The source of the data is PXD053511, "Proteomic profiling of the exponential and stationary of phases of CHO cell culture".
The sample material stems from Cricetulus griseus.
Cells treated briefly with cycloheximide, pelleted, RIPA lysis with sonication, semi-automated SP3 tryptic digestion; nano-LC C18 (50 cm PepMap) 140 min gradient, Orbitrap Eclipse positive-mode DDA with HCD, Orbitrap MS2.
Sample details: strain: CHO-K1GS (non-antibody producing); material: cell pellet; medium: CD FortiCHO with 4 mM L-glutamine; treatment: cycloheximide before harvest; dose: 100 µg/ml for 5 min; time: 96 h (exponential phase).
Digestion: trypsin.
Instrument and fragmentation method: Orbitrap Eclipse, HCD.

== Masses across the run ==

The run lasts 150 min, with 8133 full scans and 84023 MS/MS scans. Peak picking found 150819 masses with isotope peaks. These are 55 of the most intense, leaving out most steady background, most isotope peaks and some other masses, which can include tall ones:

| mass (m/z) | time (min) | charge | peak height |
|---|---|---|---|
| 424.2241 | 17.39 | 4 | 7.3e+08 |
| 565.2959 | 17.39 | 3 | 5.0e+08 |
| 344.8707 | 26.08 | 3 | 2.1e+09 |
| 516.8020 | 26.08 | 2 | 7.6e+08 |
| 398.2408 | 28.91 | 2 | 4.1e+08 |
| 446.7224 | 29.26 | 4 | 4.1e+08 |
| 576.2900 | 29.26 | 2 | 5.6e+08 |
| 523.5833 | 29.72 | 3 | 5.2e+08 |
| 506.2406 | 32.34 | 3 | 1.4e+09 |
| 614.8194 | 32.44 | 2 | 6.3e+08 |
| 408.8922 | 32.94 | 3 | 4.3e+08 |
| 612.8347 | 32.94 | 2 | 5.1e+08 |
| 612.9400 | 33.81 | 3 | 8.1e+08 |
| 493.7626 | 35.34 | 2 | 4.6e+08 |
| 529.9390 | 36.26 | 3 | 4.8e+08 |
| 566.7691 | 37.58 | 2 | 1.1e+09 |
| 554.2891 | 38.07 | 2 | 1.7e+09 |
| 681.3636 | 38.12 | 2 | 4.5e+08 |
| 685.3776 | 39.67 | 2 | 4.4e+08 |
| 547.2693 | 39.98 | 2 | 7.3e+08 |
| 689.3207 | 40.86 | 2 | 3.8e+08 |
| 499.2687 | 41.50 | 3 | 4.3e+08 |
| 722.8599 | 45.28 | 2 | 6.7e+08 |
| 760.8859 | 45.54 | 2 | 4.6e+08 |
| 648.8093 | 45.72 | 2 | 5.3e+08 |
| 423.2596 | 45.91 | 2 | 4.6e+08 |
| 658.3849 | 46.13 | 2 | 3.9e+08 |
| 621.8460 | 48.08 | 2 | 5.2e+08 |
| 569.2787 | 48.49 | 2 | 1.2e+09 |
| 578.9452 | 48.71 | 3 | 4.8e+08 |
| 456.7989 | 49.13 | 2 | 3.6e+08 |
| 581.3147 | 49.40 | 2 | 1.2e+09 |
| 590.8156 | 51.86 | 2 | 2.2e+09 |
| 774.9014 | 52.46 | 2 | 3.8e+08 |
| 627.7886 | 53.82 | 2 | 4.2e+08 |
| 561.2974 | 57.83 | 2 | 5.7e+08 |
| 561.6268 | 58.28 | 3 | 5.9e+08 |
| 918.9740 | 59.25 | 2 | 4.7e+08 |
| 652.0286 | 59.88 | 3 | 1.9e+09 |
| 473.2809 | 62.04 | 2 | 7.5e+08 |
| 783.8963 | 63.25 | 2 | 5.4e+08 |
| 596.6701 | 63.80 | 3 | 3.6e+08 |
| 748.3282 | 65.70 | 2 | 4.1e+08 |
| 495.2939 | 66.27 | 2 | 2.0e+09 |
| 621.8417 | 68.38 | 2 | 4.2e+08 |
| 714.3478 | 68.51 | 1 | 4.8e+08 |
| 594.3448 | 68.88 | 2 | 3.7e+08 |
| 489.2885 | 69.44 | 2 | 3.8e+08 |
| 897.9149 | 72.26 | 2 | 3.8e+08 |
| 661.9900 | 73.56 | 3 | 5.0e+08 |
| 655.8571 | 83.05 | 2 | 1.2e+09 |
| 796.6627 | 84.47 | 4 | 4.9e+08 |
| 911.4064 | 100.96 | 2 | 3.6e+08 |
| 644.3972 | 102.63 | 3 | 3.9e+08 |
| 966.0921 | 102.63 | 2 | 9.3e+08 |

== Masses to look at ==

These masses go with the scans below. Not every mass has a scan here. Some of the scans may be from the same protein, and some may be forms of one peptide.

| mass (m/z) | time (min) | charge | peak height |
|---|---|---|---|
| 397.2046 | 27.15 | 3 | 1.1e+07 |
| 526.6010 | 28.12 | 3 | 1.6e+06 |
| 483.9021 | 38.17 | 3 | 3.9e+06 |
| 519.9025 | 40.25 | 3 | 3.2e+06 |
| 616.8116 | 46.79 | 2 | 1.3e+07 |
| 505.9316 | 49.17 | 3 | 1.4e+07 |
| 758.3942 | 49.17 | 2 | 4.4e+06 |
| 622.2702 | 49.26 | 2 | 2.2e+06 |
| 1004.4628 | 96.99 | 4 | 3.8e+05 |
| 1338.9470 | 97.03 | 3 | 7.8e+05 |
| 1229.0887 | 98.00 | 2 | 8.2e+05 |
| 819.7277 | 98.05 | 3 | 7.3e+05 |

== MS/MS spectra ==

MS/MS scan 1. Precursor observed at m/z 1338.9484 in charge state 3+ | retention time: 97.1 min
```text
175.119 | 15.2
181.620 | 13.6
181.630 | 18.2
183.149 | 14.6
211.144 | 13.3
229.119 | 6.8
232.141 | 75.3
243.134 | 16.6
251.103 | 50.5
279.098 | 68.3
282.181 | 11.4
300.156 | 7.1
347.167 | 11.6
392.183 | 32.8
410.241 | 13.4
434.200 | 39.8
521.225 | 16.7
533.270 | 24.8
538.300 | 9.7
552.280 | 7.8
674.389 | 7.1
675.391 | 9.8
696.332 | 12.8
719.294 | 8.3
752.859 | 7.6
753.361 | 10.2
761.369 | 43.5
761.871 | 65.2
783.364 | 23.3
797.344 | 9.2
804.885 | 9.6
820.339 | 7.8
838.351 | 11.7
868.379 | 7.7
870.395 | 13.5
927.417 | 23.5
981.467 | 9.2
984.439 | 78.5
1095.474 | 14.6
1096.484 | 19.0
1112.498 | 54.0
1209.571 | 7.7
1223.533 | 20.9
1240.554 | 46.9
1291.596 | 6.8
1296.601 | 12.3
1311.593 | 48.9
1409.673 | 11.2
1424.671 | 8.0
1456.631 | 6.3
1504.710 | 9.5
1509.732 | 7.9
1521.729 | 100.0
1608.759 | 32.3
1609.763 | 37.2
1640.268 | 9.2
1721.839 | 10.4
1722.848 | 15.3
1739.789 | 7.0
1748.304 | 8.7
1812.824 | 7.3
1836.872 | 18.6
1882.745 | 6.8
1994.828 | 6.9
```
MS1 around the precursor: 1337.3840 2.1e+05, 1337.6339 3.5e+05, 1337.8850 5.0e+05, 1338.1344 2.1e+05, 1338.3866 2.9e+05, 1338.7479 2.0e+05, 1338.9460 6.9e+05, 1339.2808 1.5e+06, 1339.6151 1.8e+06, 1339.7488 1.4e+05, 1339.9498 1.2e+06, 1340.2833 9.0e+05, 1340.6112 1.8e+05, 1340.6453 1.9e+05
Top hit: DYLESETC[+57.0215]SLSSEQHDIAIDLSPLAQQGGSSYVSDGR
Confidence in the match: 0.99
Source protein: Cation-independent mannose-6-phosphate receptor (Igf2r, A0A8C2MX50)
What each peak is:
```text
175.119 | 15.2 <y1+>
181.620 | 13.6 <unassigned>
181.630 | 18.2 <unassigned>
183.149 | 14.6 <internal PL-CO>
211.144 | 13.3 <internal PL>
229.119 | 6.8 <internal DI>
232.141 | 75.3 <y2+>
243.134 | 16.6 <internal LE>
251.103 | 50.5 <a2+>
279.098 | 68.3 <b2+>
282.181 | 11.4 <internal PLA>
300.156 | 7.1 <internal DIA>
347.167 | 11.6 <y3+>
392.183 | 32.8 <b3+>
410.241 | 13.4 <internal PLAQ>
434.200 | 39.8 <y4+>
521.225 | 16.7 <b4+>
533.270 | 24.8 <y5+>
538.300 | 9.7 <internal PLAQQ>
552.280 | 7.8 <unassigned>
674.389 | 7.1 <unassigned>
675.391 | 9.8 <unassigned>
696.332 | 12.8 <y6+>
719.294 | 8.3 <b6-H2O+>
752.859 | 7.6 <y15-NH3++>
753.361 | 10.2 <y15-NH3++ iso1>
761.369 | 43.5 <y15++>
761.871 | 65.2 <y15++ iso1>
783.364 | 23.3 <y7+>
797.344 | 9.2 <unassigned>
804.885 | 9.6 <y16++>
820.339 | 7.8 <b7-H2O+>
838.351 | 11.7 <b7+>
868.379 | 7.7 <unassigned>
870.395 | 13.5 <y8+>
927.417 | 23.5 <y9+>
981.467 | 9.2 <unassigned>
984.439 | 78.5 <y10+>
1095.474 | 14.6 <y11-NH3+>
1096.484 | 19.0 <y11-NH3+ iso1>
1112.498 | 54.0 <y11+>
1209.571 | 7.7 <unassigned>
1223.533 | 20.9 <y12-NH3+>
1240.554 | 46.9 <y12+>
1291.596 | 6.8 <unassigned>
1296.601 | 12.3 <unassigned>
1311.593 | 48.9 <y13+>
1409.673 | 11.2 <unassigned>
1424.671 | 8.0 <y14+>
1456.631 | 6.3 <unassigned>
1504.710 | 9.5 <y15-NH3+>
1509.732 | 7.9 <unassigned>
1521.729 | 100.0 <y15+>
1608.759 | 32.3 <y16+>
1609.763 | 37.2 <y16+ iso1>
1640.268 | 9.2 <unassigned>
1721.839 | 10.4 <y17+>
1722.848 | 15.3 <y17+ iso1>
1739.789 | 7.0 <unassigned>
1748.304 | 8.7 <unassigned>
1812.824 | 7.3 <unassigned>
1836.872 | 18.6 <y18+>
1882.745 | 6.8 <unassigned>
1994.828 | 6.9 <b17+>
```

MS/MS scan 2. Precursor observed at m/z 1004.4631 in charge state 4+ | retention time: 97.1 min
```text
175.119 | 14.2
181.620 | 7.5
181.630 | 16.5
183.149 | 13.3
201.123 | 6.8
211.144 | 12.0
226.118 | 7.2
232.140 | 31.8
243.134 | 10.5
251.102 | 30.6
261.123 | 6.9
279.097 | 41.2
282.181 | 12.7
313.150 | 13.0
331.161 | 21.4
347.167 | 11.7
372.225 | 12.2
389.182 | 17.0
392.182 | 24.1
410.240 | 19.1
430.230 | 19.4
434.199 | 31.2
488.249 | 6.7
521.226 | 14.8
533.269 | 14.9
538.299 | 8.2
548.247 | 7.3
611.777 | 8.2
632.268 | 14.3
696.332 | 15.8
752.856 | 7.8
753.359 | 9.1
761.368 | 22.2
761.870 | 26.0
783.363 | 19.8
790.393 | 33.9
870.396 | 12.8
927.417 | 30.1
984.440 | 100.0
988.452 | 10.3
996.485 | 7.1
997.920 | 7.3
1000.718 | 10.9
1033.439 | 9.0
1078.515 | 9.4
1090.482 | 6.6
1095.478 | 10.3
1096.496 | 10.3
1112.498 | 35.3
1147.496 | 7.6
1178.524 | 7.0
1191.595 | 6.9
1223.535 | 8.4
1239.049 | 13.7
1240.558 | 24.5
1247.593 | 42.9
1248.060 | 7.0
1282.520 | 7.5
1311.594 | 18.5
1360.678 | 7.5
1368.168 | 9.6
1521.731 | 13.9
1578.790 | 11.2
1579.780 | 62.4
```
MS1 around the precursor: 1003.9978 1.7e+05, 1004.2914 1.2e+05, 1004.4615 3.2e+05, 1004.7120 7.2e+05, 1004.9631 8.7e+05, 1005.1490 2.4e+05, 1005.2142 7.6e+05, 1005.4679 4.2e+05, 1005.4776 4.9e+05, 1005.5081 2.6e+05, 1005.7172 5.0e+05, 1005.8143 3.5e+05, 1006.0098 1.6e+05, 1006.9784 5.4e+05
Same neutral mass as scan 1, in a different charge state and at about the same time. The peaks in common include that scan's y8+, y9+, y10+, y11+, y12+, y13+, y15+ and y15++.
Top hit: DYLESETC[+57.0215]SLSSEQHDIAIDLSPLAQQGGSSYVSDGR
Confidence in the match: 0.99
Source protein: Cation-independent mannose-6-phosphate receptor (Igf2r, A0A8C2MX50)
What each peak is:
```text
175.119 | 14.2 <y1+>
181.620 | 7.5 <unassigned>
181.630 | 16.5 <unassigned>
183.149 | 13.3 <internal PL-CO>
201.123 | 6.8 <internal SL>
211.144 | 12.0 <internal PL>
226.118 | 7.2 <unassigned>
232.140 | 31.8 <y2+>
243.134 | 10.5 <internal LE>
251.102 | 30.6 <a2+>
261.123 | 6.9 <unassigned>
279.097 | 41.2 <b2+>
282.181 | 12.7 <internal PLA>
313.150 | 13.0 <unassigned>
331.161 | 21.4 <unassigned>
347.167 | 11.7 <y3+>
372.225 | 12.2 <unassigned>
389.182 | 17.0 <unassigned>
392.182 | 24.1 <b3+>
410.240 | 19.1 <internal PLAQ>
430.230 | 19.4 <unassigned>
434.199 | 31.2 <y4+>
488.249 | 6.7 <unassigned>
521.226 | 14.8 <b4+>
533.269 | 14.9 <y5+>
538.299 | 8.2 <internal PLAQQ>
548.247 | 7.3 <unassigned>
611.777 | 8.2 <y12-H2O++>
632.268 | 14.3 <unassigned>
696.332 | 15.8 <y6+>
752.856 | 7.8 <y15-NH3++>
753.359 | 9.1 <y15-NH3++ iso1>
761.368 | 22.2 <y15++>
761.870 | 26.0 <y15++ iso1>
783.363 | 19.8 <y7+>
790.393 | 33.9 <unassigned>
870.396 | 12.8 <y8+>
927.417 | 30.1 <y9+>
984.440 | 100.0 <y10+>
988.452 | 10.3 <unassigned>
996.485 | 7.1 <unassigned>
997.920 | 7.3 <b17++>
1000.718 | 10.9 <unassigned>
1033.439 | 9.0 <b18++>
1078.515 | 9.4 <unassigned>
1090.482 | 6.6 <unassigned>
1095.478 | 10.3 <y11-NH3+>
1096.496 | 10.3 <unassigned>
1112.498 | 35.3 <y11+>
1147.496 | 7.6 <b20++>
1178.524 | 7.0 <unassigned>
1191.595 | 6.9 <unassigned>
1223.535 | 8.4 <y12-NH3+>
1239.049 | 13.7 <b22-NH3++>
1240.558 | 24.5 <y12+>
1247.593 | 42.9 <unassigned>
1248.060 | 7.0 <unassigned>
1282.520 | 7.5 <unassigned>
1311.594 | 18.5 <y13+>
1360.678 | 7.5 <unassigned>
1368.168 | 9.6 <unassigned>
1521.731 | 13.9 <y15+>
1578.790 | 11.2 <unassigned>
1579.780 | 62.4 <unassigned>
```

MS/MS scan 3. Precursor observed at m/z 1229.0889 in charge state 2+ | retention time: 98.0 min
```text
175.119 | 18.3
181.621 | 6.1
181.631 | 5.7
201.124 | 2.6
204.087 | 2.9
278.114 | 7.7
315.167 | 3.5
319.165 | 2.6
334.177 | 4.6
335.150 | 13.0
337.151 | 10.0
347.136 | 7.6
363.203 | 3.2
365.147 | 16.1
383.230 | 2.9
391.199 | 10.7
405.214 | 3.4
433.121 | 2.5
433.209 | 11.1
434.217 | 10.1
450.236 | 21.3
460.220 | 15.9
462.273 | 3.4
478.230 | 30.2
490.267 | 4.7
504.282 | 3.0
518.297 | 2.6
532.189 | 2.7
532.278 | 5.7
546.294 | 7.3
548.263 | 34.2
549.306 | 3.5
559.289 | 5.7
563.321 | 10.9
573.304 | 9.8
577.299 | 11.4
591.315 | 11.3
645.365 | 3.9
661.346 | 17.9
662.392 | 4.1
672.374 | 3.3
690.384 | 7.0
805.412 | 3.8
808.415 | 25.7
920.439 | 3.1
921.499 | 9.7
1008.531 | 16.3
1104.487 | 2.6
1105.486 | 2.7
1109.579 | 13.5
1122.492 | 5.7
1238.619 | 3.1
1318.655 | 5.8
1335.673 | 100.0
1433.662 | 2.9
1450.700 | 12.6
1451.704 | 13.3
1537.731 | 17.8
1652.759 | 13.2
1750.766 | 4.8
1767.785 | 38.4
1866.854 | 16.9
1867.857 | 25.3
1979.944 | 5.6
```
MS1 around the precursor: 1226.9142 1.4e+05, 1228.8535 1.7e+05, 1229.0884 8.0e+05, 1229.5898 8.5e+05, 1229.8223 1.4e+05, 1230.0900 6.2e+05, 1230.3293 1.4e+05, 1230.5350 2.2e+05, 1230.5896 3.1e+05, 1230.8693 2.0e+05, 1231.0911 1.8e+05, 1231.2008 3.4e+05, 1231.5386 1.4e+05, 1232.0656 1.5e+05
Top hit: LSGGYLVDDSDPETSLFINVC[+57.0215]R
Confidence in the match: 0.99
Source protein: Cation-independent mannose-6-phosphate receptor (Igf2r, A0A8C2MX50)
What each peak is:
```text
175.119 | 18.3 <y1+>
181.621 | 6.1 <unassigned>
181.631 | 5.7 <unassigned>
201.124 | 2.6 <b2+>
204.087 | 2.9 <unassigned>
278.114 | 7.7 <internal GGY>
315.167 | 3.5 <b4+>
319.165 | 2.6 <unassigned>
334.177 | 4.6 <internal GYL>
335.150 | 13.0 <y2+>
337.151 | 10.0 <unassigned>
347.136 | 7.6 <unassigned>
363.203 | 3.2 <unassigned>
365.147 | 16.1 <internal SGGY>
383.230 | 2.9 <unassigned>
391.199 | 10.7 <internal GGYL>
405.214 | 3.4 <unassigned>
433.121 | 2.5 <internal DDSD>
433.209 | 11.1 <unassigned>
434.217 | 10.1 <y3+>
450.236 | 21.3 <a5+>
460.220 | 15.9 <b5-H2O+>
462.273 | 3.4 <unassigned>
478.230 | 30.2 <b5+>
490.267 | 4.7 <unassigned>
504.282 | 3.0 <unassigned>
518.297 | 2.6 <unassigned>
532.189 | 2.7 <unassigned>
532.278 | 5.7 <unassigned>
546.294 | 7.3 <unassigned>
548.263 | 34.2 <y4+>
549.306 | 3.5 <unassigned>
559.289 | 5.7 <unassigned>
563.321 | 10.9 <a6+>
573.304 | 9.8 <b6-H2O+>
577.299 | 11.4 <unassigned>
591.315 | 11.3 <b6+>
645.365 | 3.9 <unassigned>
661.346 | 17.9 <y5+>
662.392 | 4.1 <a7+>
672.374 | 3.3 <b7-H2O+>
690.384 | 7.0 <b7+>
805.412 | 3.8 <b8+>
808.415 | 25.7 <y6+>
920.439 | 3.1 <b9+>
921.499 | 9.7 <y7+>
1008.531 | 16.3 <y8+>
1104.487 | 2.6 <b11-H2O+>
1105.486 | 2.7 <b11-H2O+ iso1>
1109.579 | 13.5 <y9+>
1122.492 | 5.7 <b11+>
1238.619 | 3.1 <y10+>
1318.655 | 5.8 <y11-NH3+>
1335.673 | 100.0 <y11+>
1433.662 | 2.9 <y12-NH3+>
1450.700 | 12.6 <y12+>
1451.704 | 13.3 <y12+ iso1>
1537.731 | 17.8 <y13+>
1652.759 | 13.2 <y14+>
1750.766 | 4.8 <y15-NH3+>
1767.785 | 38.4 <y15+>
1866.854 | 16.9 <y16+>
1867.857 | 25.3 <y16+ iso1>
1979.944 | 5.6 <y17+>
```

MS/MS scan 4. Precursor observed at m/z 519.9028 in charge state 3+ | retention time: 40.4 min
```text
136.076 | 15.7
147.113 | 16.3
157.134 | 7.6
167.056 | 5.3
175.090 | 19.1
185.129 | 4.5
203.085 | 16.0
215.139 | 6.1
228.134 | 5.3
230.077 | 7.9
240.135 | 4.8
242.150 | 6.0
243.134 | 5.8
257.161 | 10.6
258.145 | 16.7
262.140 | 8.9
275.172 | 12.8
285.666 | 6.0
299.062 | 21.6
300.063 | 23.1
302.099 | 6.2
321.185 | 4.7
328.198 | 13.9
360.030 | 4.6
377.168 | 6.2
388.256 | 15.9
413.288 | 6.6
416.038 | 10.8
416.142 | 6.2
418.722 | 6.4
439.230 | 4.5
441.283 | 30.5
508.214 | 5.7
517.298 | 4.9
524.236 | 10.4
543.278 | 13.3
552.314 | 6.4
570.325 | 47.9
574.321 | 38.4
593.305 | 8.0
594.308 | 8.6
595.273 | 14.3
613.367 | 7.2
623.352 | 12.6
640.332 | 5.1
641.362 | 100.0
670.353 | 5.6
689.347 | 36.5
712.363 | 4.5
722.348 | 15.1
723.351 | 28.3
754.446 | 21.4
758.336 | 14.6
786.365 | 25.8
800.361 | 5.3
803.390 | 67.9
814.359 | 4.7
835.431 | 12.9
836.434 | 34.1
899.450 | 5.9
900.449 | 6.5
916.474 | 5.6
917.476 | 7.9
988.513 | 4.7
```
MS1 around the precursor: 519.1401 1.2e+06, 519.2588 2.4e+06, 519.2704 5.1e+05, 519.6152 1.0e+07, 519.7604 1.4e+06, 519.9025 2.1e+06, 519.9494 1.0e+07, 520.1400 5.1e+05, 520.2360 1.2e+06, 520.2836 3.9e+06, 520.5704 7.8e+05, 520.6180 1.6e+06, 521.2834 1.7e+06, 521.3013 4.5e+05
Top hit: ADKEVPC[+57.0215]YAFDDK
Confidence in the match: 0.90
Source protein: Cation-independent mannose-6-phosphate receptor (Igf2r, A0A8C2MX50)
What each peak is:
```text
136.076 | 15.7 <imm Y>
147.113 | 16.3 <y1+>
157.134 | 7.6 <unassigned>
167.056 | 5.3 <unassigned>
175.090 | 19.1 <unassigned>
185.129 | 4.5 <unassigned>
203.085 | 16.0 <unassigned>
215.139 | 6.1 <unassigned>
228.134 | 5.3 <unassigned>
230.077 | 7.9 <unassigned>
240.135 | 4.8 <unassigned>
242.150 | 6.0 <unassigned>
243.134 | 5.8 <unassigned>
257.161 | 10.6 <unassigned>
258.145 | 16.7 <unassigned>
262.140 | 8.9 <y2+>
275.172 | 12.8 <unassigned>
285.666 | 6.0 <unassigned>
299.062 | 21.6 <unassigned>
300.063 | 23.1 <unassigned>
302.099 | 6.2 <unassigned>
321.185 | 4.7 <unassigned>
328.198 | 13.9 <unassigned>
360.030 | 4.6 <unassigned>
377.168 | 6.2 <y3+>
388.256 | 15.9 <unassigned>
413.288 | 6.6 <unassigned>
416.038 | 10.8 <unassigned>
416.142 | 6.2 <unassigned>
418.722 | 6.4 <unassigned>
439.230 | 4.5 <unassigned>
441.283 | 30.5 <unassigned>
508.214 | 5.7 <y8++>
517.298 | 4.9 <unassigned>
524.236 | 10.4 <y4+>
543.278 | 13.3 <b5+>
552.314 | 6.4 <unassigned>
570.325 | 47.9 <unassigned>
574.321 | 38.4 <unassigned>
593.305 | 8.0 <unassigned>
594.308 | 8.6 <unassigned>
595.273 | 14.3 <y5+>
613.367 | 7.2 <unassigned>
623.352 | 12.6 <unassigned>
640.332 | 5.1 <b6+>
641.362 | 100.0 <unassigned>
670.353 | 5.6 <unassigned>
689.347 | 36.5 <unassigned>
712.363 | 4.5 <unassigned>
722.348 | 15.1 <unassigned>
723.351 | 28.3 <unassigned>
754.446 | 21.4 <unassigned>
758.336 | 14.6 <y6+>
786.365 | 25.8 <unassigned>
800.361 | 5.3 <b7+>
803.390 | 67.9 <unassigned>
814.359 | 4.7 <unassigned>
835.431 | 12.9 <unassigned>
836.434 | 34.1 <unassigned>
899.450 | 5.9 <unassigned>
900.449 | 6.5 <unassigned>
916.474 | 5.6 <unassigned>
917.476 | 7.9 <unassigned>
988.513 | 4.7 <unassigned>
```
Further peaks fit a co-eluting peptide: KGAAIEALNDGELQK [z=3] - b3+ 257.161, y2+ 275.172, b4+ 328.198, y3+ 388.256, b5+ 441.283, y4+ 517.298, b6+ 570.325, y5+ 574.321, b7+ 641.362, y6+ 689.347, b8+ 754.446, y7+ 803.390, y8+ 916.474

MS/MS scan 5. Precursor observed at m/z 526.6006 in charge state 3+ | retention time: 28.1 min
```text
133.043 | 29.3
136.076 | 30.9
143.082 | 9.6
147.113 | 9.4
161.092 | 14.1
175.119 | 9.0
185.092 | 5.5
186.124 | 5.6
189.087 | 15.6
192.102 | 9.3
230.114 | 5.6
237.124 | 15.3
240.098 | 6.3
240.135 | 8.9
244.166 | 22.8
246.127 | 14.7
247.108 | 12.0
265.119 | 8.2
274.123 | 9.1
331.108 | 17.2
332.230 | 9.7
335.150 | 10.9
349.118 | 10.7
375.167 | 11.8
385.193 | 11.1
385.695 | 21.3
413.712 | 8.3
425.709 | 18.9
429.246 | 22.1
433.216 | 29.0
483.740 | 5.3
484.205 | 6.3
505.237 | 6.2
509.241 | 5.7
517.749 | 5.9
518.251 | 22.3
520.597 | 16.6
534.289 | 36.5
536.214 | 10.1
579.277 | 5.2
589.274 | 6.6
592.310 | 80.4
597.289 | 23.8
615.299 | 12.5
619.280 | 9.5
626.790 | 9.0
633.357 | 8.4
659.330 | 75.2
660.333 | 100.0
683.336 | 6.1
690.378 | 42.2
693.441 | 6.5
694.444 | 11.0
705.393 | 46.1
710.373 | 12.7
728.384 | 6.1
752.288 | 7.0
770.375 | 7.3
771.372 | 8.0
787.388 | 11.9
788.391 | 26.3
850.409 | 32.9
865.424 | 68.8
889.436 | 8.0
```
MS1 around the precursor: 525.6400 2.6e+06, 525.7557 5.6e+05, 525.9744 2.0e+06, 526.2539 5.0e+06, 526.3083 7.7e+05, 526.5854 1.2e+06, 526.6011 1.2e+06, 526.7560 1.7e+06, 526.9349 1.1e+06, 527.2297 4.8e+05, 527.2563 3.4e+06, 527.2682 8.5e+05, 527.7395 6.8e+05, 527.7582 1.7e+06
Top hit: EKEDLLC[+57.0215]GVSDGKK
Confidence in the match: 0.99
Source protein: Cation-independent mannose-6-phosphate receptor (Igf2r, A0A8C2MX50)
What each peak is:
```text
133.043 | 29.3 <imm C(cam)>
136.076 | 30.9 <unassigned>
143.082 | 9.6 <unassigned>
147.113 | 9.4 <y1+>
161.092 | 14.1 <unassigned>
175.119 | 9.0 <unassigned>
185.092 | 5.5 <b3-H2O++>
186.124 | 5.6 <unassigned>
189.087 | 15.6 <unassigned>
192.102 | 9.3 <unassigned>
230.114 | 5.6 <unassigned>
237.124 | 15.3 <unassigned>
240.098 | 6.3 <unassigned>
240.135 | 8.9 <b2-H2O+>
244.166 | 22.8 <unassigned>
246.127 | 14.7 <unassigned>
247.108 | 12.0 <unassigned>
265.119 | 8.2 <unassigned>
274.123 | 9.1 <unassigned>
331.108 | 17.2 <unassigned>
332.230 | 9.7 <y3+>
335.150 | 10.9 <unassigned>
349.118 | 10.7 <unassigned>
375.167 | 11.8 <unassigned>
385.193 | 11.1 <unassigned>
385.695 | 21.3 <unassigned>
413.712 | 8.3 <unassigned>
425.709 | 18.9 <y8++>
429.246 | 22.1 <y4-H2O+>
433.216 | 29.0 <unassigned>
483.740 | 5.3 <unassigned>
484.205 | 6.3 <b4-H2O+>
505.237 | 6.2 <unassigned>
509.241 | 5.7 <unassigned>
517.749 | 5.9 <unassigned>
518.251 | 22.3 <unassigned>
520.597 | 16.6 <p-H2O+++>
534.289 | 36.5 <y5+>
536.214 | 10.1 <unassigned>
579.277 | 5.2 <unassigned>
589.274 | 6.6 <unassigned>
592.310 | 80.4 <unassigned>
597.289 | 23.8 <b5-H2O+>
615.299 | 12.5 <b5+>
619.280 | 9.5 <unassigned>
626.790 | 9.0 <unassigned>
633.357 | 8.4 <y6+>
659.330 | 75.2 <unassigned>
660.333 | 100.0 <unassigned>
683.336 | 6.1 <unassigned>
690.378 | 42.2 <y7+>
693.441 | 6.5 <unassigned>
694.444 | 11.0 <unassigned>
705.393 | 46.1 <unassigned>
710.373 | 12.7 <b6-H2O+>
728.384 | 6.1 <b6+>
752.288 | 7.0 <unassigned>
770.375 | 7.3 <unassigned>
771.372 | 8.0 <unassigned>
787.388 | 11.9 <unassigned>
788.391 | 26.3 <unassigned>
850.409 | 32.9 <y8+>
865.424 | 68.8 <unassigned>
889.436 | 8.0 <unassigned>
```
Further peaks fit a co-eluting peptide: STC[+57.0215]IYGGAPK [z=2] - b2+ 189.087, y2+ 244.166, b3+ 349.118, y6+ 592.310, y7+ 705.393, y8+ 865.424

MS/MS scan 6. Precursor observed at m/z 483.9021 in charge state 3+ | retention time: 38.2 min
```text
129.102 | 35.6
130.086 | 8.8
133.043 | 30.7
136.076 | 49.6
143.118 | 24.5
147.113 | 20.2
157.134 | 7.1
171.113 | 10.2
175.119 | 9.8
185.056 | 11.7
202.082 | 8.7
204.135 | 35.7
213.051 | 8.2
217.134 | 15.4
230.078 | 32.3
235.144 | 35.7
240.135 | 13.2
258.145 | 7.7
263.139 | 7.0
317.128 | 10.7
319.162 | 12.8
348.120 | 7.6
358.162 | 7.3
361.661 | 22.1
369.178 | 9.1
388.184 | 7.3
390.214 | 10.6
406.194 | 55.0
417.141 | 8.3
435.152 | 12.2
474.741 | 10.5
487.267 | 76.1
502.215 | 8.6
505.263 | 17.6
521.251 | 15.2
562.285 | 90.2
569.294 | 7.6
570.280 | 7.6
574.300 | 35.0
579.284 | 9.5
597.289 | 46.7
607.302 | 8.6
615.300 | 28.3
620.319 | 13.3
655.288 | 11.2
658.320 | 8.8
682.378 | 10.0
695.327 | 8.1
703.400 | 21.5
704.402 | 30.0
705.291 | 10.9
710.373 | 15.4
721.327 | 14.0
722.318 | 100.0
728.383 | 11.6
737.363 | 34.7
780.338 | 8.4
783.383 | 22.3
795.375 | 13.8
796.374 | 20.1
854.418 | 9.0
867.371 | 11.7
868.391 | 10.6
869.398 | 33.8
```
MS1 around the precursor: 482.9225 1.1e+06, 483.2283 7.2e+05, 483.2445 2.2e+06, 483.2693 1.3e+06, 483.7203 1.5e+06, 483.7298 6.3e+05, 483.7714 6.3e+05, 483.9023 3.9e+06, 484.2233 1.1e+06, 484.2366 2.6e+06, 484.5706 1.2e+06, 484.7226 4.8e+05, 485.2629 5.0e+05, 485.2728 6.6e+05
Relative to scan 5, the neutral mass is about 128.10 Da lighter. Recurring here: scan 5's b5+, b6+ and y1+. Shifted by that mass: scan 5's y3+ to 204.135 (y2+ here), y5+ to 406.194 (y4+ here), y6+ to 505.263 (y5+ here), y7+ to 562.285 (y6+ here), y8+ to 722.318 (y7+ here).
Top hit: EKEDLLC[+57.0215]GVSDGK
Confidence in the match: 0.99
Source protein: Cation-independent mannose-6-phosphate receptor (Igf2r, A0A8C2MX50)
What each peak is:
```text
129.102 | 35.6 <y1-H2O+>
130.086 | 8.8 <y1-NH3+>
133.043 | 30.7 <imm C(cam)>
136.076 | 49.6 <unassigned>
143.118 | 24.5 <unassigned>
147.113 | 20.2 <y1+>
157.134 | 7.1 <unassigned>
171.113 | 10.2 <unassigned>
175.119 | 9.8 <unassigned>
185.056 | 11.7 <unassigned>
202.082 | 8.7 <unassigned>
204.135 | 35.7 <y2+>
213.051 | 8.2 <unassigned>
217.134 | 15.4 <unassigned>
230.078 | 32.3 <unassigned>
235.144 | 35.7 <unassigned>
240.135 | 13.2 <b2-H2O+>
258.145 | 7.7 <b2+>
263.139 | 7.0 <unassigned>
317.128 | 10.7 <internal C[+57.0215]GV>
319.162 | 12.8 <y3+>
348.120 | 7.6 <unassigned>
358.162 | 7.3 <internal EDL>
361.661 | 22.1 <y7++>
369.178 | 9.1 <b3-H2O+>
388.184 | 7.3 <y4-H2O+>
390.214 | 10.6 <unassigned>
406.194 | 55.0 <y4+>
417.141 | 8.3 <unassigned>
435.152 | 12.2 <unassigned>
474.741 | 10.5 <y9++>
487.267 | 76.1 <unassigned>
502.215 | 8.6 <b4+>
505.263 | 17.6 <y5+>
521.251 | 15.2 <unassigned>
562.285 | 90.2 <y6+>
569.294 | 7.6 <unassigned>
570.280 | 7.6 <unassigned>
574.300 | 35.0 <unassigned>
579.284 | 9.5 <unassigned>
597.289 | 46.7 <b5-H2O+>
607.302 | 8.6 <unassigned>
615.300 | 28.3 <b5+>
620.319 | 13.3 <unassigned>
655.288 | 11.2 <unassigned>
658.320 | 8.8 <unassigned>
682.378 | 10.0 <unassigned>
695.327 | 8.1 <unassigned>
703.400 | 21.5 <unassigned>
704.402 | 30.0 <unassigned>
705.291 | 10.9 <y7-NH3+>
710.373 | 15.4 <b6-H2O+>
721.327 | 14.0 <unassigned>
722.318 | 100.0 <y7+>
728.383 | 11.6 <b6+>
737.363 | 34.7 <unassigned>
780.338 | 8.4 <unassigned>
783.383 | 22.3 <unassigned>
795.375 | 13.8 <unassigned>
796.374 | 20.1 <unassigned>
854.418 | 9.0 <unassigned>
867.371 | 11.7 <unassigned>
868.391 | 10.6 <unassigned>
869.398 | 33.8 <unassigned>
```

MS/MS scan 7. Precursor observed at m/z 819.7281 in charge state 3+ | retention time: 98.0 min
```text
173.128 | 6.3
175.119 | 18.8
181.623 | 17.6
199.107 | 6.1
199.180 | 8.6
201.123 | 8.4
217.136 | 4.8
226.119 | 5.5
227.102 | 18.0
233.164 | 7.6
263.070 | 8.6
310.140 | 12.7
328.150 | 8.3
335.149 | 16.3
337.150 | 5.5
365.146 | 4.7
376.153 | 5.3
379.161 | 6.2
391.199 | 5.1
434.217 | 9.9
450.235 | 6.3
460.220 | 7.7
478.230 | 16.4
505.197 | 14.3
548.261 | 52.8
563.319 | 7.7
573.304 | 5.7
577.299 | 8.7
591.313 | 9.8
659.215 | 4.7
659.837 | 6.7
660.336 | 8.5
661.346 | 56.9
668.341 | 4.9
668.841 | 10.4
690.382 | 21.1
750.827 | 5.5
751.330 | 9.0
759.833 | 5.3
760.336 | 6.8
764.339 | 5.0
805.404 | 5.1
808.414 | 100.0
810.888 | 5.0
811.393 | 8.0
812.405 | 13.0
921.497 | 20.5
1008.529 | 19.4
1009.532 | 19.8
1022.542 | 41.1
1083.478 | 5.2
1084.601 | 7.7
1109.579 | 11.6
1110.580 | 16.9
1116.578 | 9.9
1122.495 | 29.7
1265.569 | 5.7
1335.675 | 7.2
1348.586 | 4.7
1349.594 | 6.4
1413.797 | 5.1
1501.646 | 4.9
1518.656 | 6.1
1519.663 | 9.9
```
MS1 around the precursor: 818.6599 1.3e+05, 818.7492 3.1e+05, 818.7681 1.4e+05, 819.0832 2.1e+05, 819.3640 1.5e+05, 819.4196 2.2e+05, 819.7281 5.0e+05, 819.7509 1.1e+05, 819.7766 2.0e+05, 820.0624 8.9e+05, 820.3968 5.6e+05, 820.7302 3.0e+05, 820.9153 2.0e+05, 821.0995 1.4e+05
Same neutral mass as scan 3, at another charge and at about the same time. The peaks in common include scan 3's y3+, y4+, y5+, y6+, y7+, y8+, y9+ and y11+.
Top hit: LSGGYLVDDSDPETSLFINVC[+57.0215]R
Confidence in the match: 0.99
Source protein: Cation-independent mannose-6-phosphate receptor (Igf2r, A0A8C2MX50)
What each peak is:
```text
173.128 | 6.3 <a2+>
175.119 | 18.8 <y1+>
181.623 | 17.6 <unassigned>
199.107 | 6.1 <internal PE-CO>
199.180 | 8.6 <unassigned>
201.123 | 8.4 <b2+>
217.136 | 4.8 <unassigned>
226.119 | 5.5 <unassigned>
227.102 | 18.0 <internal PE>
233.164 | 7.6 <unassigned>
263.070 | 8.6 <unassigned>
310.140 | 12.7 <internal PET-H2O>
328.150 | 8.3 <internal PET>
335.149 | 16.3 <y2+>
337.150 | 5.5 <unassigned>
365.146 | 4.7 <internal SGGY>
376.153 | 5.3 <unassigned>
379.161 | 6.2 <unassigned>
391.199 | 5.1 <internal GGYL>
434.217 | 9.9 <y3+>
450.235 | 6.3 <a5+>
460.220 | 7.7 <b5-H2O+>
478.230 | 16.4 <b5+>
505.197 | 14.3 <unassigned>
548.261 | 52.8 <y4+>
563.319 | 7.7 <a6+>
573.304 | 5.7 <b6-H2O+>
577.299 | 8.7 <unassigned>
591.313 | 9.8 <b6+>
659.215 | 4.7 <unassigned>
659.837 | 6.7 <unassigned>
660.336 | 8.5 <unassigned>
661.346 | 56.9 <y5+>
668.341 | 4.9 <y11++>
668.841 | 10.4 <unassigned>
690.382 | 21.1 <b7+>
750.827 | 5.5 <unassigned>
751.330 | 9.0 <unassigned>
759.833 | 5.3 <unassigned>
760.336 | 6.8 <unassigned>
764.339 | 5.0 <unassigned>
805.404 | 5.1 <b8+>
808.414 | 100.0 <y6+>
810.888 | 5.0 <unassigned>
811.393 | 8.0 <unassigned>
812.405 | 13.0 <unassigned>
921.497 | 20.5 <y7+>
1008.529 | 19.4 <y8+>
1009.532 | 19.8 <y8+ iso1>
1022.542 | 41.1 <unassigned>
1083.478 | 5.2 <unassigned>
1084.601 | 7.7 <unassigned>
1109.579 | 11.6 <y9+>
1110.580 | 16.9 <unassigned>
1116.578 | 9.9 <unassigned>
1122.495 | 29.7 <b11+>
1265.569 | 5.7 <unassigned>
1335.675 | 7.2 <y11+>
1348.586 | 4.7 <b13+>
1349.594 | 6.4 <b13+ iso1>
1413.797 | 5.1 <unassigned>
1501.646 | 4.9 <unassigned>
1518.656 | 6.1 <b15-H2O+>
1519.663 | 9.9 <b15-H2O+ iso1>
```

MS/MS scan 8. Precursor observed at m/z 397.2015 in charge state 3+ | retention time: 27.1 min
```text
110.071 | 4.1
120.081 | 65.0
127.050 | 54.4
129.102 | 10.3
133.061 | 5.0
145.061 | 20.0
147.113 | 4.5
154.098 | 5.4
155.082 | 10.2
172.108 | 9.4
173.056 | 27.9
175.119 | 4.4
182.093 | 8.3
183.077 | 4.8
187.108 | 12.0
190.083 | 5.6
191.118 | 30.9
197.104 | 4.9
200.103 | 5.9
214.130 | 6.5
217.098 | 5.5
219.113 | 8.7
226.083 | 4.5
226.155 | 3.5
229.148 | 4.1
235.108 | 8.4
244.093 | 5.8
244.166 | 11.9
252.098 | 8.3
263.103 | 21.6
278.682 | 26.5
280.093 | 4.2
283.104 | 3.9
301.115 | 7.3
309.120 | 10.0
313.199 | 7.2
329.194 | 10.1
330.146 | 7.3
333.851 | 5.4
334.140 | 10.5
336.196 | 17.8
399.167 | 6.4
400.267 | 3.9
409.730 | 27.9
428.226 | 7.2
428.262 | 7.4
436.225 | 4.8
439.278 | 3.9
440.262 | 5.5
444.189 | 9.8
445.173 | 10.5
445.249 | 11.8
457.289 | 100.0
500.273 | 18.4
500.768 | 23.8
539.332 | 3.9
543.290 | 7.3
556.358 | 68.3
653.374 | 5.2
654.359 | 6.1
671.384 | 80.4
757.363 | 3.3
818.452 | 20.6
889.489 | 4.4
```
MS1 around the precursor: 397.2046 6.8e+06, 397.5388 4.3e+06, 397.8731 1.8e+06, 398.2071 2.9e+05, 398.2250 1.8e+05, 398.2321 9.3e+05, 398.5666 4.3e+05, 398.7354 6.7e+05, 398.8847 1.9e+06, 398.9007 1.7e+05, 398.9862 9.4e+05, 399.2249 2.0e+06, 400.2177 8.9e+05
Top hit: GDQAFDVGRPK
Confidence in the match: 0.90
Source protein: Cation-independent mannose-6-phosphate receptor (Igf2r, A0A8C2MX50)
What each peak is:
```text
110.071 | 4.1 <unassigned>
120.081 | 65.0 <imm F>
127.050 | 54.4 <unassigned>
129.102 | 10.3 <y1-H2O+>
133.061 | 5.0 <unassigned>
145.061 | 20.0 <a2+>
147.113 | 4.5 <y1+>
154.098 | 5.4 <unassigned>
155.082 | 10.2 <unassigned>
172.108 | 9.4 <internal QA-CO>
173.056 | 27.9 <b2+>
175.119 | 4.4 <unassigned>
182.093 | 8.3 <unassigned>
183.077 | 4.8 <unassigned>
187.108 | 12.0 <unassigned>
190.083 | 5.6 <unassigned>
191.118 | 30.9 <internal AF-CO>
197.104 | 4.9 <unassigned>
200.103 | 5.9 <internal QA>
214.130 | 6.5 <internal GR>
217.098 | 5.5 <unassigned>
219.113 | 8.7 <internal AF>
226.083 | 4.5 <unassigned>
226.155 | 3.5 <y2-H2O+>
229.148 | 4.1 <y4++>
235.108 | 8.4 <internal FD-CO>
244.093 | 5.8 <internal DQ>
244.166 | 11.9 <y2+>
252.098 | 8.3 <unassigned>
263.103 | 21.6 <internal FD>
278.682 | 26.5 <y5++>
280.093 | 4.2 <unassigned>
283.104 | 3.9 <b3-H2O+>
301.115 | 7.3 <b3+>
309.120 | 10.0 <unassigned>
313.199 | 7.2 <internal VGR>
329.194 | 10.1 <unassigned>
330.146 | 7.3 <unassigned>
333.851 | 5.4 <unassigned>
334.140 | 10.5 <internal AFD>
336.196 | 17.8 <y6++>
399.167 | 6.4 <unassigned>
400.267 | 3.9 <y3+>
409.730 | 27.9 <y7++>
428.226 | 7.2 <internal DVGR>
428.262 | 7.4 <unassigned>
436.225 | 4.8 <unassigned>
439.278 | 3.9 <y4-H2O+>
440.262 | 5.5 <y4-NH3+>
444.189 | 9.8 <unassigned>
445.173 | 10.5 <unassigned>
445.249 | 11.8 <y8++>
457.289 | 100.0 <y4+>
500.273 | 18.4 <y9-H2O++>
500.768 | 23.8 <y9-NH3++>
539.332 | 3.9 <y5-NH3+>
543.290 | 7.3 <unassigned>
556.358 | 68.3 <y5+>
653.374 | 5.2 <y6-H2O+>
654.359 | 6.1 <y6-NH3+>
671.384 | 80.4 <y6+>
757.363 | 3.3 <unassigned>
818.452 | 20.6 <y7+>
889.489 | 4.4 <y8+>
```

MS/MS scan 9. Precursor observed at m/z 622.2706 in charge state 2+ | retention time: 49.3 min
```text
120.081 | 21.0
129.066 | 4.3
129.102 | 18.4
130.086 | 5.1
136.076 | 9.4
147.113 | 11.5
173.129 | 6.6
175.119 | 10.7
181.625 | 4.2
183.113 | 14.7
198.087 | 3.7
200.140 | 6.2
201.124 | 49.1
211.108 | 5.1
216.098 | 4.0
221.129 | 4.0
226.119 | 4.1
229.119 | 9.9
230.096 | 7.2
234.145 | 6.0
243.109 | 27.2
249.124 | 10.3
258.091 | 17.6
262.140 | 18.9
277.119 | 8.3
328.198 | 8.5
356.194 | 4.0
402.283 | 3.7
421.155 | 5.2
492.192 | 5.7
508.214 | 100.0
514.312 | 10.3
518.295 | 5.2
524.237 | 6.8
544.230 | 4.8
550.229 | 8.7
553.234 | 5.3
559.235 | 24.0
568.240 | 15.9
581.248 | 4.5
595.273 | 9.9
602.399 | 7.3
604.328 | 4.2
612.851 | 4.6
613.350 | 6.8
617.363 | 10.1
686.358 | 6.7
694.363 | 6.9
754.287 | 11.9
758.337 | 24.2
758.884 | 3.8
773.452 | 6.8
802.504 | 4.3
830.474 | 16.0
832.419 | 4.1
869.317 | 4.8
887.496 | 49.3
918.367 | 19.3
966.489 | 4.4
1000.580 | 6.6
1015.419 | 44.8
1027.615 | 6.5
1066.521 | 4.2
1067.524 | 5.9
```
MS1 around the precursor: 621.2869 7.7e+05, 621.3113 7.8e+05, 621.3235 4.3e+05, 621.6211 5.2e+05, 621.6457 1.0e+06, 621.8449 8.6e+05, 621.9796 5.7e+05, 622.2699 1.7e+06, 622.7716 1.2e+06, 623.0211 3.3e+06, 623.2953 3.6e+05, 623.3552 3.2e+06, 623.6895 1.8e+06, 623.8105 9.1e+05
Compared with scan 4, this peptide measures about 314.16 Da lighter. Recurring here: that scan's y1+, y2+, y4+, y5+, y6+ and y8++. Moved by the same mass: that scan's b5+ to 229.119 (b2+ here).
Top hit: EVPC[+57.0215]YAFDDK
Confidence in the match: 0.99
Source protein: Cation-independent mannose-6-phosphate receptor (Igf2r, A0A8C2MX50)
What each peak is:
```text
120.081 | 21.0 <imm F>
129.066 | 4.3 <unassigned>
129.102 | 18.4 <y1-H2O+>
130.086 | 5.1 <y1-NH3+>
136.076 | 9.4 <imm Y>
147.113 | 11.5 <y1+>
173.129 | 6.6 <unassigned>
175.119 | 10.7 <unassigned>
181.625 | 4.2 <unassigned>
183.113 | 14.7 <unassigned>
198.087 | 3.7 <unassigned>
200.140 | 6.2 <unassigned>
201.124 | 49.1 <a2+>
211.108 | 5.1 <b2-H2O+>
216.098 | 4.0 <unassigned>
221.129 | 4.0 <unassigned>
226.119 | 4.1 <unassigned>
229.119 | 9.9 <b2+>
230.096 | 7.2 <internal PC[+57.0215]-CO>
234.145 | 6.0 <unassigned>
243.109 | 27.2 <unassigned>
249.124 | 10.3 <unassigned>
258.091 | 17.6 <internal PC[+57.0215]>
262.140 | 18.9 <y2+>
277.119 | 8.3 <unassigned>
328.198 | 8.5 <unassigned>
356.194 | 4.0 <unassigned>
402.283 | 3.7 <unassigned>
421.155 | 5.2 <internal PC[+57.0215]Y>
492.192 | 5.7 <internal PC[+57.0215]YA>
508.214 | 100.0 <y8++>
514.312 | 10.3 <unassigned>
518.295 | 5.2 <unassigned>
524.237 | 6.8 <y4+>
544.230 | 4.8 <unassigned>
550.229 | 8.7 <unassigned>
553.234 | 5.3 <unassigned>
559.235 | 24.0 <unassigned>
568.240 | 15.9 <unassigned>
581.248 | 4.5 <unassigned>
595.273 | 9.9 <y5+>
602.399 | 7.3 <unassigned>
604.328 | 4.2 <unassigned>
612.851 | 4.6 <unassigned>
613.350 | 6.8 <unassigned>
617.363 | 10.1 <unassigned>
686.358 | 6.7 <unassigned>
694.363 | 6.9 <unassigned>
754.287 | 11.9 <internal PC[+57.0215]YAFD>
758.337 | 24.2 <y6+>
758.884 | 3.8 <unassigned>
773.452 | 6.8 <unassigned>
802.504 | 4.3 <unassigned>
830.474 | 16.0 <unassigned>
832.419 | 4.1 <unassigned>
869.317 | 4.8 <unassigned>
887.496 | 49.3 <unassigned>
918.367 | 19.3 <y7+>
966.489 | 4.4 <unassigned>
1000.580 | 6.6 <unassigned>
1015.419 | 44.8 <y8+>
1027.615 | 6.5 <unassigned>
1066.521 | 4.2 <unassigned>
1067.524 | 5.9 <unassigned>
```

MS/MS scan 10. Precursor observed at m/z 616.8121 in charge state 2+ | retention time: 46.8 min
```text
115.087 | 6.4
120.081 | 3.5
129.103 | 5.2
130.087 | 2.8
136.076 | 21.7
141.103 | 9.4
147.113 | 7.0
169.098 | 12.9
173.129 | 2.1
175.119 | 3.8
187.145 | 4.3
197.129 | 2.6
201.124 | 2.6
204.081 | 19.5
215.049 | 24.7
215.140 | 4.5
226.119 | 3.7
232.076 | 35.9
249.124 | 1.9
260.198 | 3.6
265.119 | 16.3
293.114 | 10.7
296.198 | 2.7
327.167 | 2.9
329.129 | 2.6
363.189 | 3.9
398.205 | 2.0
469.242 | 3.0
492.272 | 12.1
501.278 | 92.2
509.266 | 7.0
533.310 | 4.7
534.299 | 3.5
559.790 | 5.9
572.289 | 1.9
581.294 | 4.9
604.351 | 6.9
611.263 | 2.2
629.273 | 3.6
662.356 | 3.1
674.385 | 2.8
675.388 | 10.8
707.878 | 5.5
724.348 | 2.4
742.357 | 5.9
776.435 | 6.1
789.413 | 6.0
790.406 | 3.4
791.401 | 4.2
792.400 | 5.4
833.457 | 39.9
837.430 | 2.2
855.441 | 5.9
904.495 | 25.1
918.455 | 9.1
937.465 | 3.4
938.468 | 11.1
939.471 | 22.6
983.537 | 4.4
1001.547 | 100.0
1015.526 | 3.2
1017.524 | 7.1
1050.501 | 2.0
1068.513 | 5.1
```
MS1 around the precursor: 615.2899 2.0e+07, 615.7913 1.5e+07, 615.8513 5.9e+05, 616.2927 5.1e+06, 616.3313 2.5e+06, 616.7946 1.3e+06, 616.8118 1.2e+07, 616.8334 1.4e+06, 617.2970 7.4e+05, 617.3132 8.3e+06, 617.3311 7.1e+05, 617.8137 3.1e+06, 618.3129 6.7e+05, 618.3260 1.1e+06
Top hit: AC[+57.0215]PAGTAAC[+57.0215]LLK
Confidence in the match: 0.99
Source protein: Cation-independent mannose-6-phosphate receptor (Igf2r, A0A8C2MX50)
What each peak is:
```text
115.087 | 6.4 <unassigned>
120.081 | 3.5 <unassigned>
129.103 | 5.2 <y1-H2O+>
130.087 | 2.8 <y1-NH3+>
136.076 | 21.7 <unassigned>
141.103 | 9.4 <internal PA-CO>
147.113 | 7.0 <y1+>
169.098 | 12.9 <internal PA>
173.129 | 2.1 <unassigned>
175.119 | 3.8 <unassigned>
187.145 | 4.3 <unassigned>
197.129 | 2.6 <unassigned>
201.124 | 2.6 <unassigned>
204.081 | 19.5 <a2+>
215.049 | 24.7 <unassigned>
215.140 | 4.5 <unassigned>
226.119 | 3.7 <internal PAG>
232.076 | 35.9 <b2+>
249.124 | 1.9 <unassigned>
260.198 | 3.6 <y2+>
265.119 | 16.3 <unassigned>
293.114 | 10.7 <unassigned>
296.198 | 2.7 <unassigned>
327.167 | 2.9 <internal PAGT>
329.129 | 2.6 <b3+>
363.189 | 3.9 <unassigned>
398.205 | 2.0 <internal PAGTA>
469.242 | 3.0 <internal PAGTAA>
492.272 | 12.1 <y10-H2O++>
501.278 | 92.2 <y10++>
509.266 | 7.0 <unassigned>
533.310 | 4.7 <y4+>
534.299 | 3.5 <unassigned>
559.790 | 5.9 <unassigned>
572.289 | 1.9 <y11-H2O++>
581.294 | 4.9 <y11++>
604.351 | 6.9 <y5+>
611.263 | 2.2 <b7-H2O+>
629.273 | 3.6 <b7+>
662.356 | 3.1 <unassigned>
674.385 | 2.8 <unassigned>
675.388 | 10.8 <y6+>
707.878 | 5.5 <unassigned>
724.348 | 2.4 <unassigned>
742.357 | 5.9 <unassigned>
776.435 | 6.1 <y7+>
789.413 | 6.0 <unassigned>
790.406 | 3.4 <unassigned>
791.401 | 4.2 <unassigned>
792.400 | 5.4 <unassigned>
833.457 | 39.9 <y8+>
837.430 | 2.2 <unassigned>
855.441 | 5.9 <unassigned>
904.495 | 25.1 <y9+>
918.455 | 9.1 <unassigned>
937.465 | 3.4 <unassigned>
938.468 | 11.1 <unassigned>
939.471 | 22.6 <unassigned>
983.537 | 4.4 <y10-H2O+>
1001.547 | 100.0 <y10+>
1015.526 | 3.2 <unassigned>
1017.524 | 7.1 <unassigned>
1050.501 | 2.0 <unassigned>
1068.513 | 5.1 <unassigned>
```

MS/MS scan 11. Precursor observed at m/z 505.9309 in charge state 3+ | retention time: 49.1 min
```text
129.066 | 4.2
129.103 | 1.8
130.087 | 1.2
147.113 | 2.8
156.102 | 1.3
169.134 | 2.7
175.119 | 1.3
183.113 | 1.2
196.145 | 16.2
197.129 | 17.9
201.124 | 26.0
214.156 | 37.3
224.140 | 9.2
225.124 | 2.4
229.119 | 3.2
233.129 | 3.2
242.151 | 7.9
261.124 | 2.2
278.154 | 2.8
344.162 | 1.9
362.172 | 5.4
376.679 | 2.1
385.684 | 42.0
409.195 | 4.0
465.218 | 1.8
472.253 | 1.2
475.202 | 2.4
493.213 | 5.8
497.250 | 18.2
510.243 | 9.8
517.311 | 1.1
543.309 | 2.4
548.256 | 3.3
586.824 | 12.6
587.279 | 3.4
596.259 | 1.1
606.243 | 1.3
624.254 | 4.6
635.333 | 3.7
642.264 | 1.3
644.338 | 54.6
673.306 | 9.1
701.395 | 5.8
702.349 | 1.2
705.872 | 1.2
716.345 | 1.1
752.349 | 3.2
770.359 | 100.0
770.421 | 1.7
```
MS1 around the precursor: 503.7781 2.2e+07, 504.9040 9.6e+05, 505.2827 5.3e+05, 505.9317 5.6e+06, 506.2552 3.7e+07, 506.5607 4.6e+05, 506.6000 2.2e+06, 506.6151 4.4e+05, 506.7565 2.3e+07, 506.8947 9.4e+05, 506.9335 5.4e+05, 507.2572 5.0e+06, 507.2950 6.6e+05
Top hit: DIDSLRDPSTQLR
Confidence in the match: 0.99
Source protein: Cation-independent mannose-6-phosphate receptor (Igf2r, A0A8C2MX50)
What each peak is:
```text
129.066 | 4.2 <unassigned>
129.103 | 1.8 <unassigned>
130.087 | 1.2 <unassigned>
147.113 | 2.8 <unassigned>
156.102 | 1.3 <unassigned>
169.134 | 2.7 <unassigned>
175.119 | 1.3 <y1+>
183.113 | 1.2 <unassigned>
196.145 | 16.2 <unassigned>
197.129 | 17.9 <unassigned>
201.124 | 26.0 <a2+>
214.156 | 37.3 <unassigned>
224.140 | 9.2 <unassigned>
225.124 | 2.4 <unassigned>
229.119 | 3.2 <b2+>
233.129 | 3.2 <unassigned>
242.151 | 7.9 <unassigned>
261.124 | 2.2 <unassigned>
278.154 | 2.8 <unassigned>
344.162 | 1.9 <unassigned>
362.172 | 5.4 <unassigned>
376.679 | 2.1 <unassigned>
385.684 | 42.0 <unassigned>
409.195 | 4.0 <unassigned>
465.218 | 1.8 <unassigned>
472.253 | 1.2 <internal DSLR>
475.202 | 2.4 <unassigned>
493.213 | 5.8 <unassigned>
497.250 | 18.2 <unassigned>
510.243 | 9.8 <unassigned>
517.311 | 1.1 <y4+>
543.309 | 2.4 <y9++>
548.256 | 3.3 <unassigned>
586.824 | 12.6 <y10++>
587.279 | 3.4 <unassigned>
596.259 | 1.1 <unassigned>
606.243 | 1.3 <unassigned>
624.254 | 4.6 <unassigned>
635.333 | 3.7 <y11-H2O++>
642.264 | 1.3 <unassigned>
644.338 | 54.6 <y11++>
673.306 | 9.1 <unassigned>
701.395 | 5.8 <y6+>
702.349 | 1.2 <unassigned>
705.872 | 1.2 <unassigned>
716.345 | 1.1 <unassigned>
752.349 | 3.2 <unassigned>
770.359 | 100.0 <unassigned>
770.421 | 1.7 <unassigned>
```
Further peaks fit a co-eluting peptide: QIPYTMMK [z=2] - y1+ 147.113, b2+ 242.151, y2+ 278.154, y3+ 409.195, y4+ 510.243, y5+ 673.306, y6+ 770.359

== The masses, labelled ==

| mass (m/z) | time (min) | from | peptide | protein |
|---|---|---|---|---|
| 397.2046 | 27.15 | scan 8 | GDQAFDVGRPK | Igf2r |
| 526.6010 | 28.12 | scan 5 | EKEDLLC[+57.0215]GVSDGKK | Igf2r |
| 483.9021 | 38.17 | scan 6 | EKEDLLC[+57.0215]GVSDGK | Igf2r |
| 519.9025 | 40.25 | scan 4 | ADKEVPC[+57.0215]YAFDDK | Igf2r |
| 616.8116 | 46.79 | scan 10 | AC[+57.0215]PAGTAAC[+57.0215]LLK | Igf2r |
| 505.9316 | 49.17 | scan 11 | DIDSLRDPSTQLR | Igf2r |
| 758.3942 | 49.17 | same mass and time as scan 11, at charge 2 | DIDSLRDPSTQLR | Igf2r |
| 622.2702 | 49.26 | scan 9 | EVPC[+57.0215]YAFDDK | Igf2r |
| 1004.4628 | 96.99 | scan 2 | DYLESETC[+57.0215]SLSSEQHDIAIDLSPLAQQGGSSYVSDGR | Igf2r |
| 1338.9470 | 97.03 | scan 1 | DYLESETC[+57.0215]SLSSEQHDIAIDLSPLAQQGGSSYVSDGR | Igf2r |
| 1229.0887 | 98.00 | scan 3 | LSGGYLVDDSDPETSLFINVC[+57.0215]R | Igf2r |
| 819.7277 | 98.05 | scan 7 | LSGGYLVDDSDPETSLFINVC[+57.0215]R | Igf2r |

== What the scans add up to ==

- Scans 1, 2, 3, 4, 5, 6, 7, 8, 9, 10 and 11: 9 peptides of Cation-independent mannose-6-phosphate receptor (Igf2r, A0A8C2MX50). These scans cover residues 168-180, 192-249, 321-357 and 469-482 of its 2491 residues.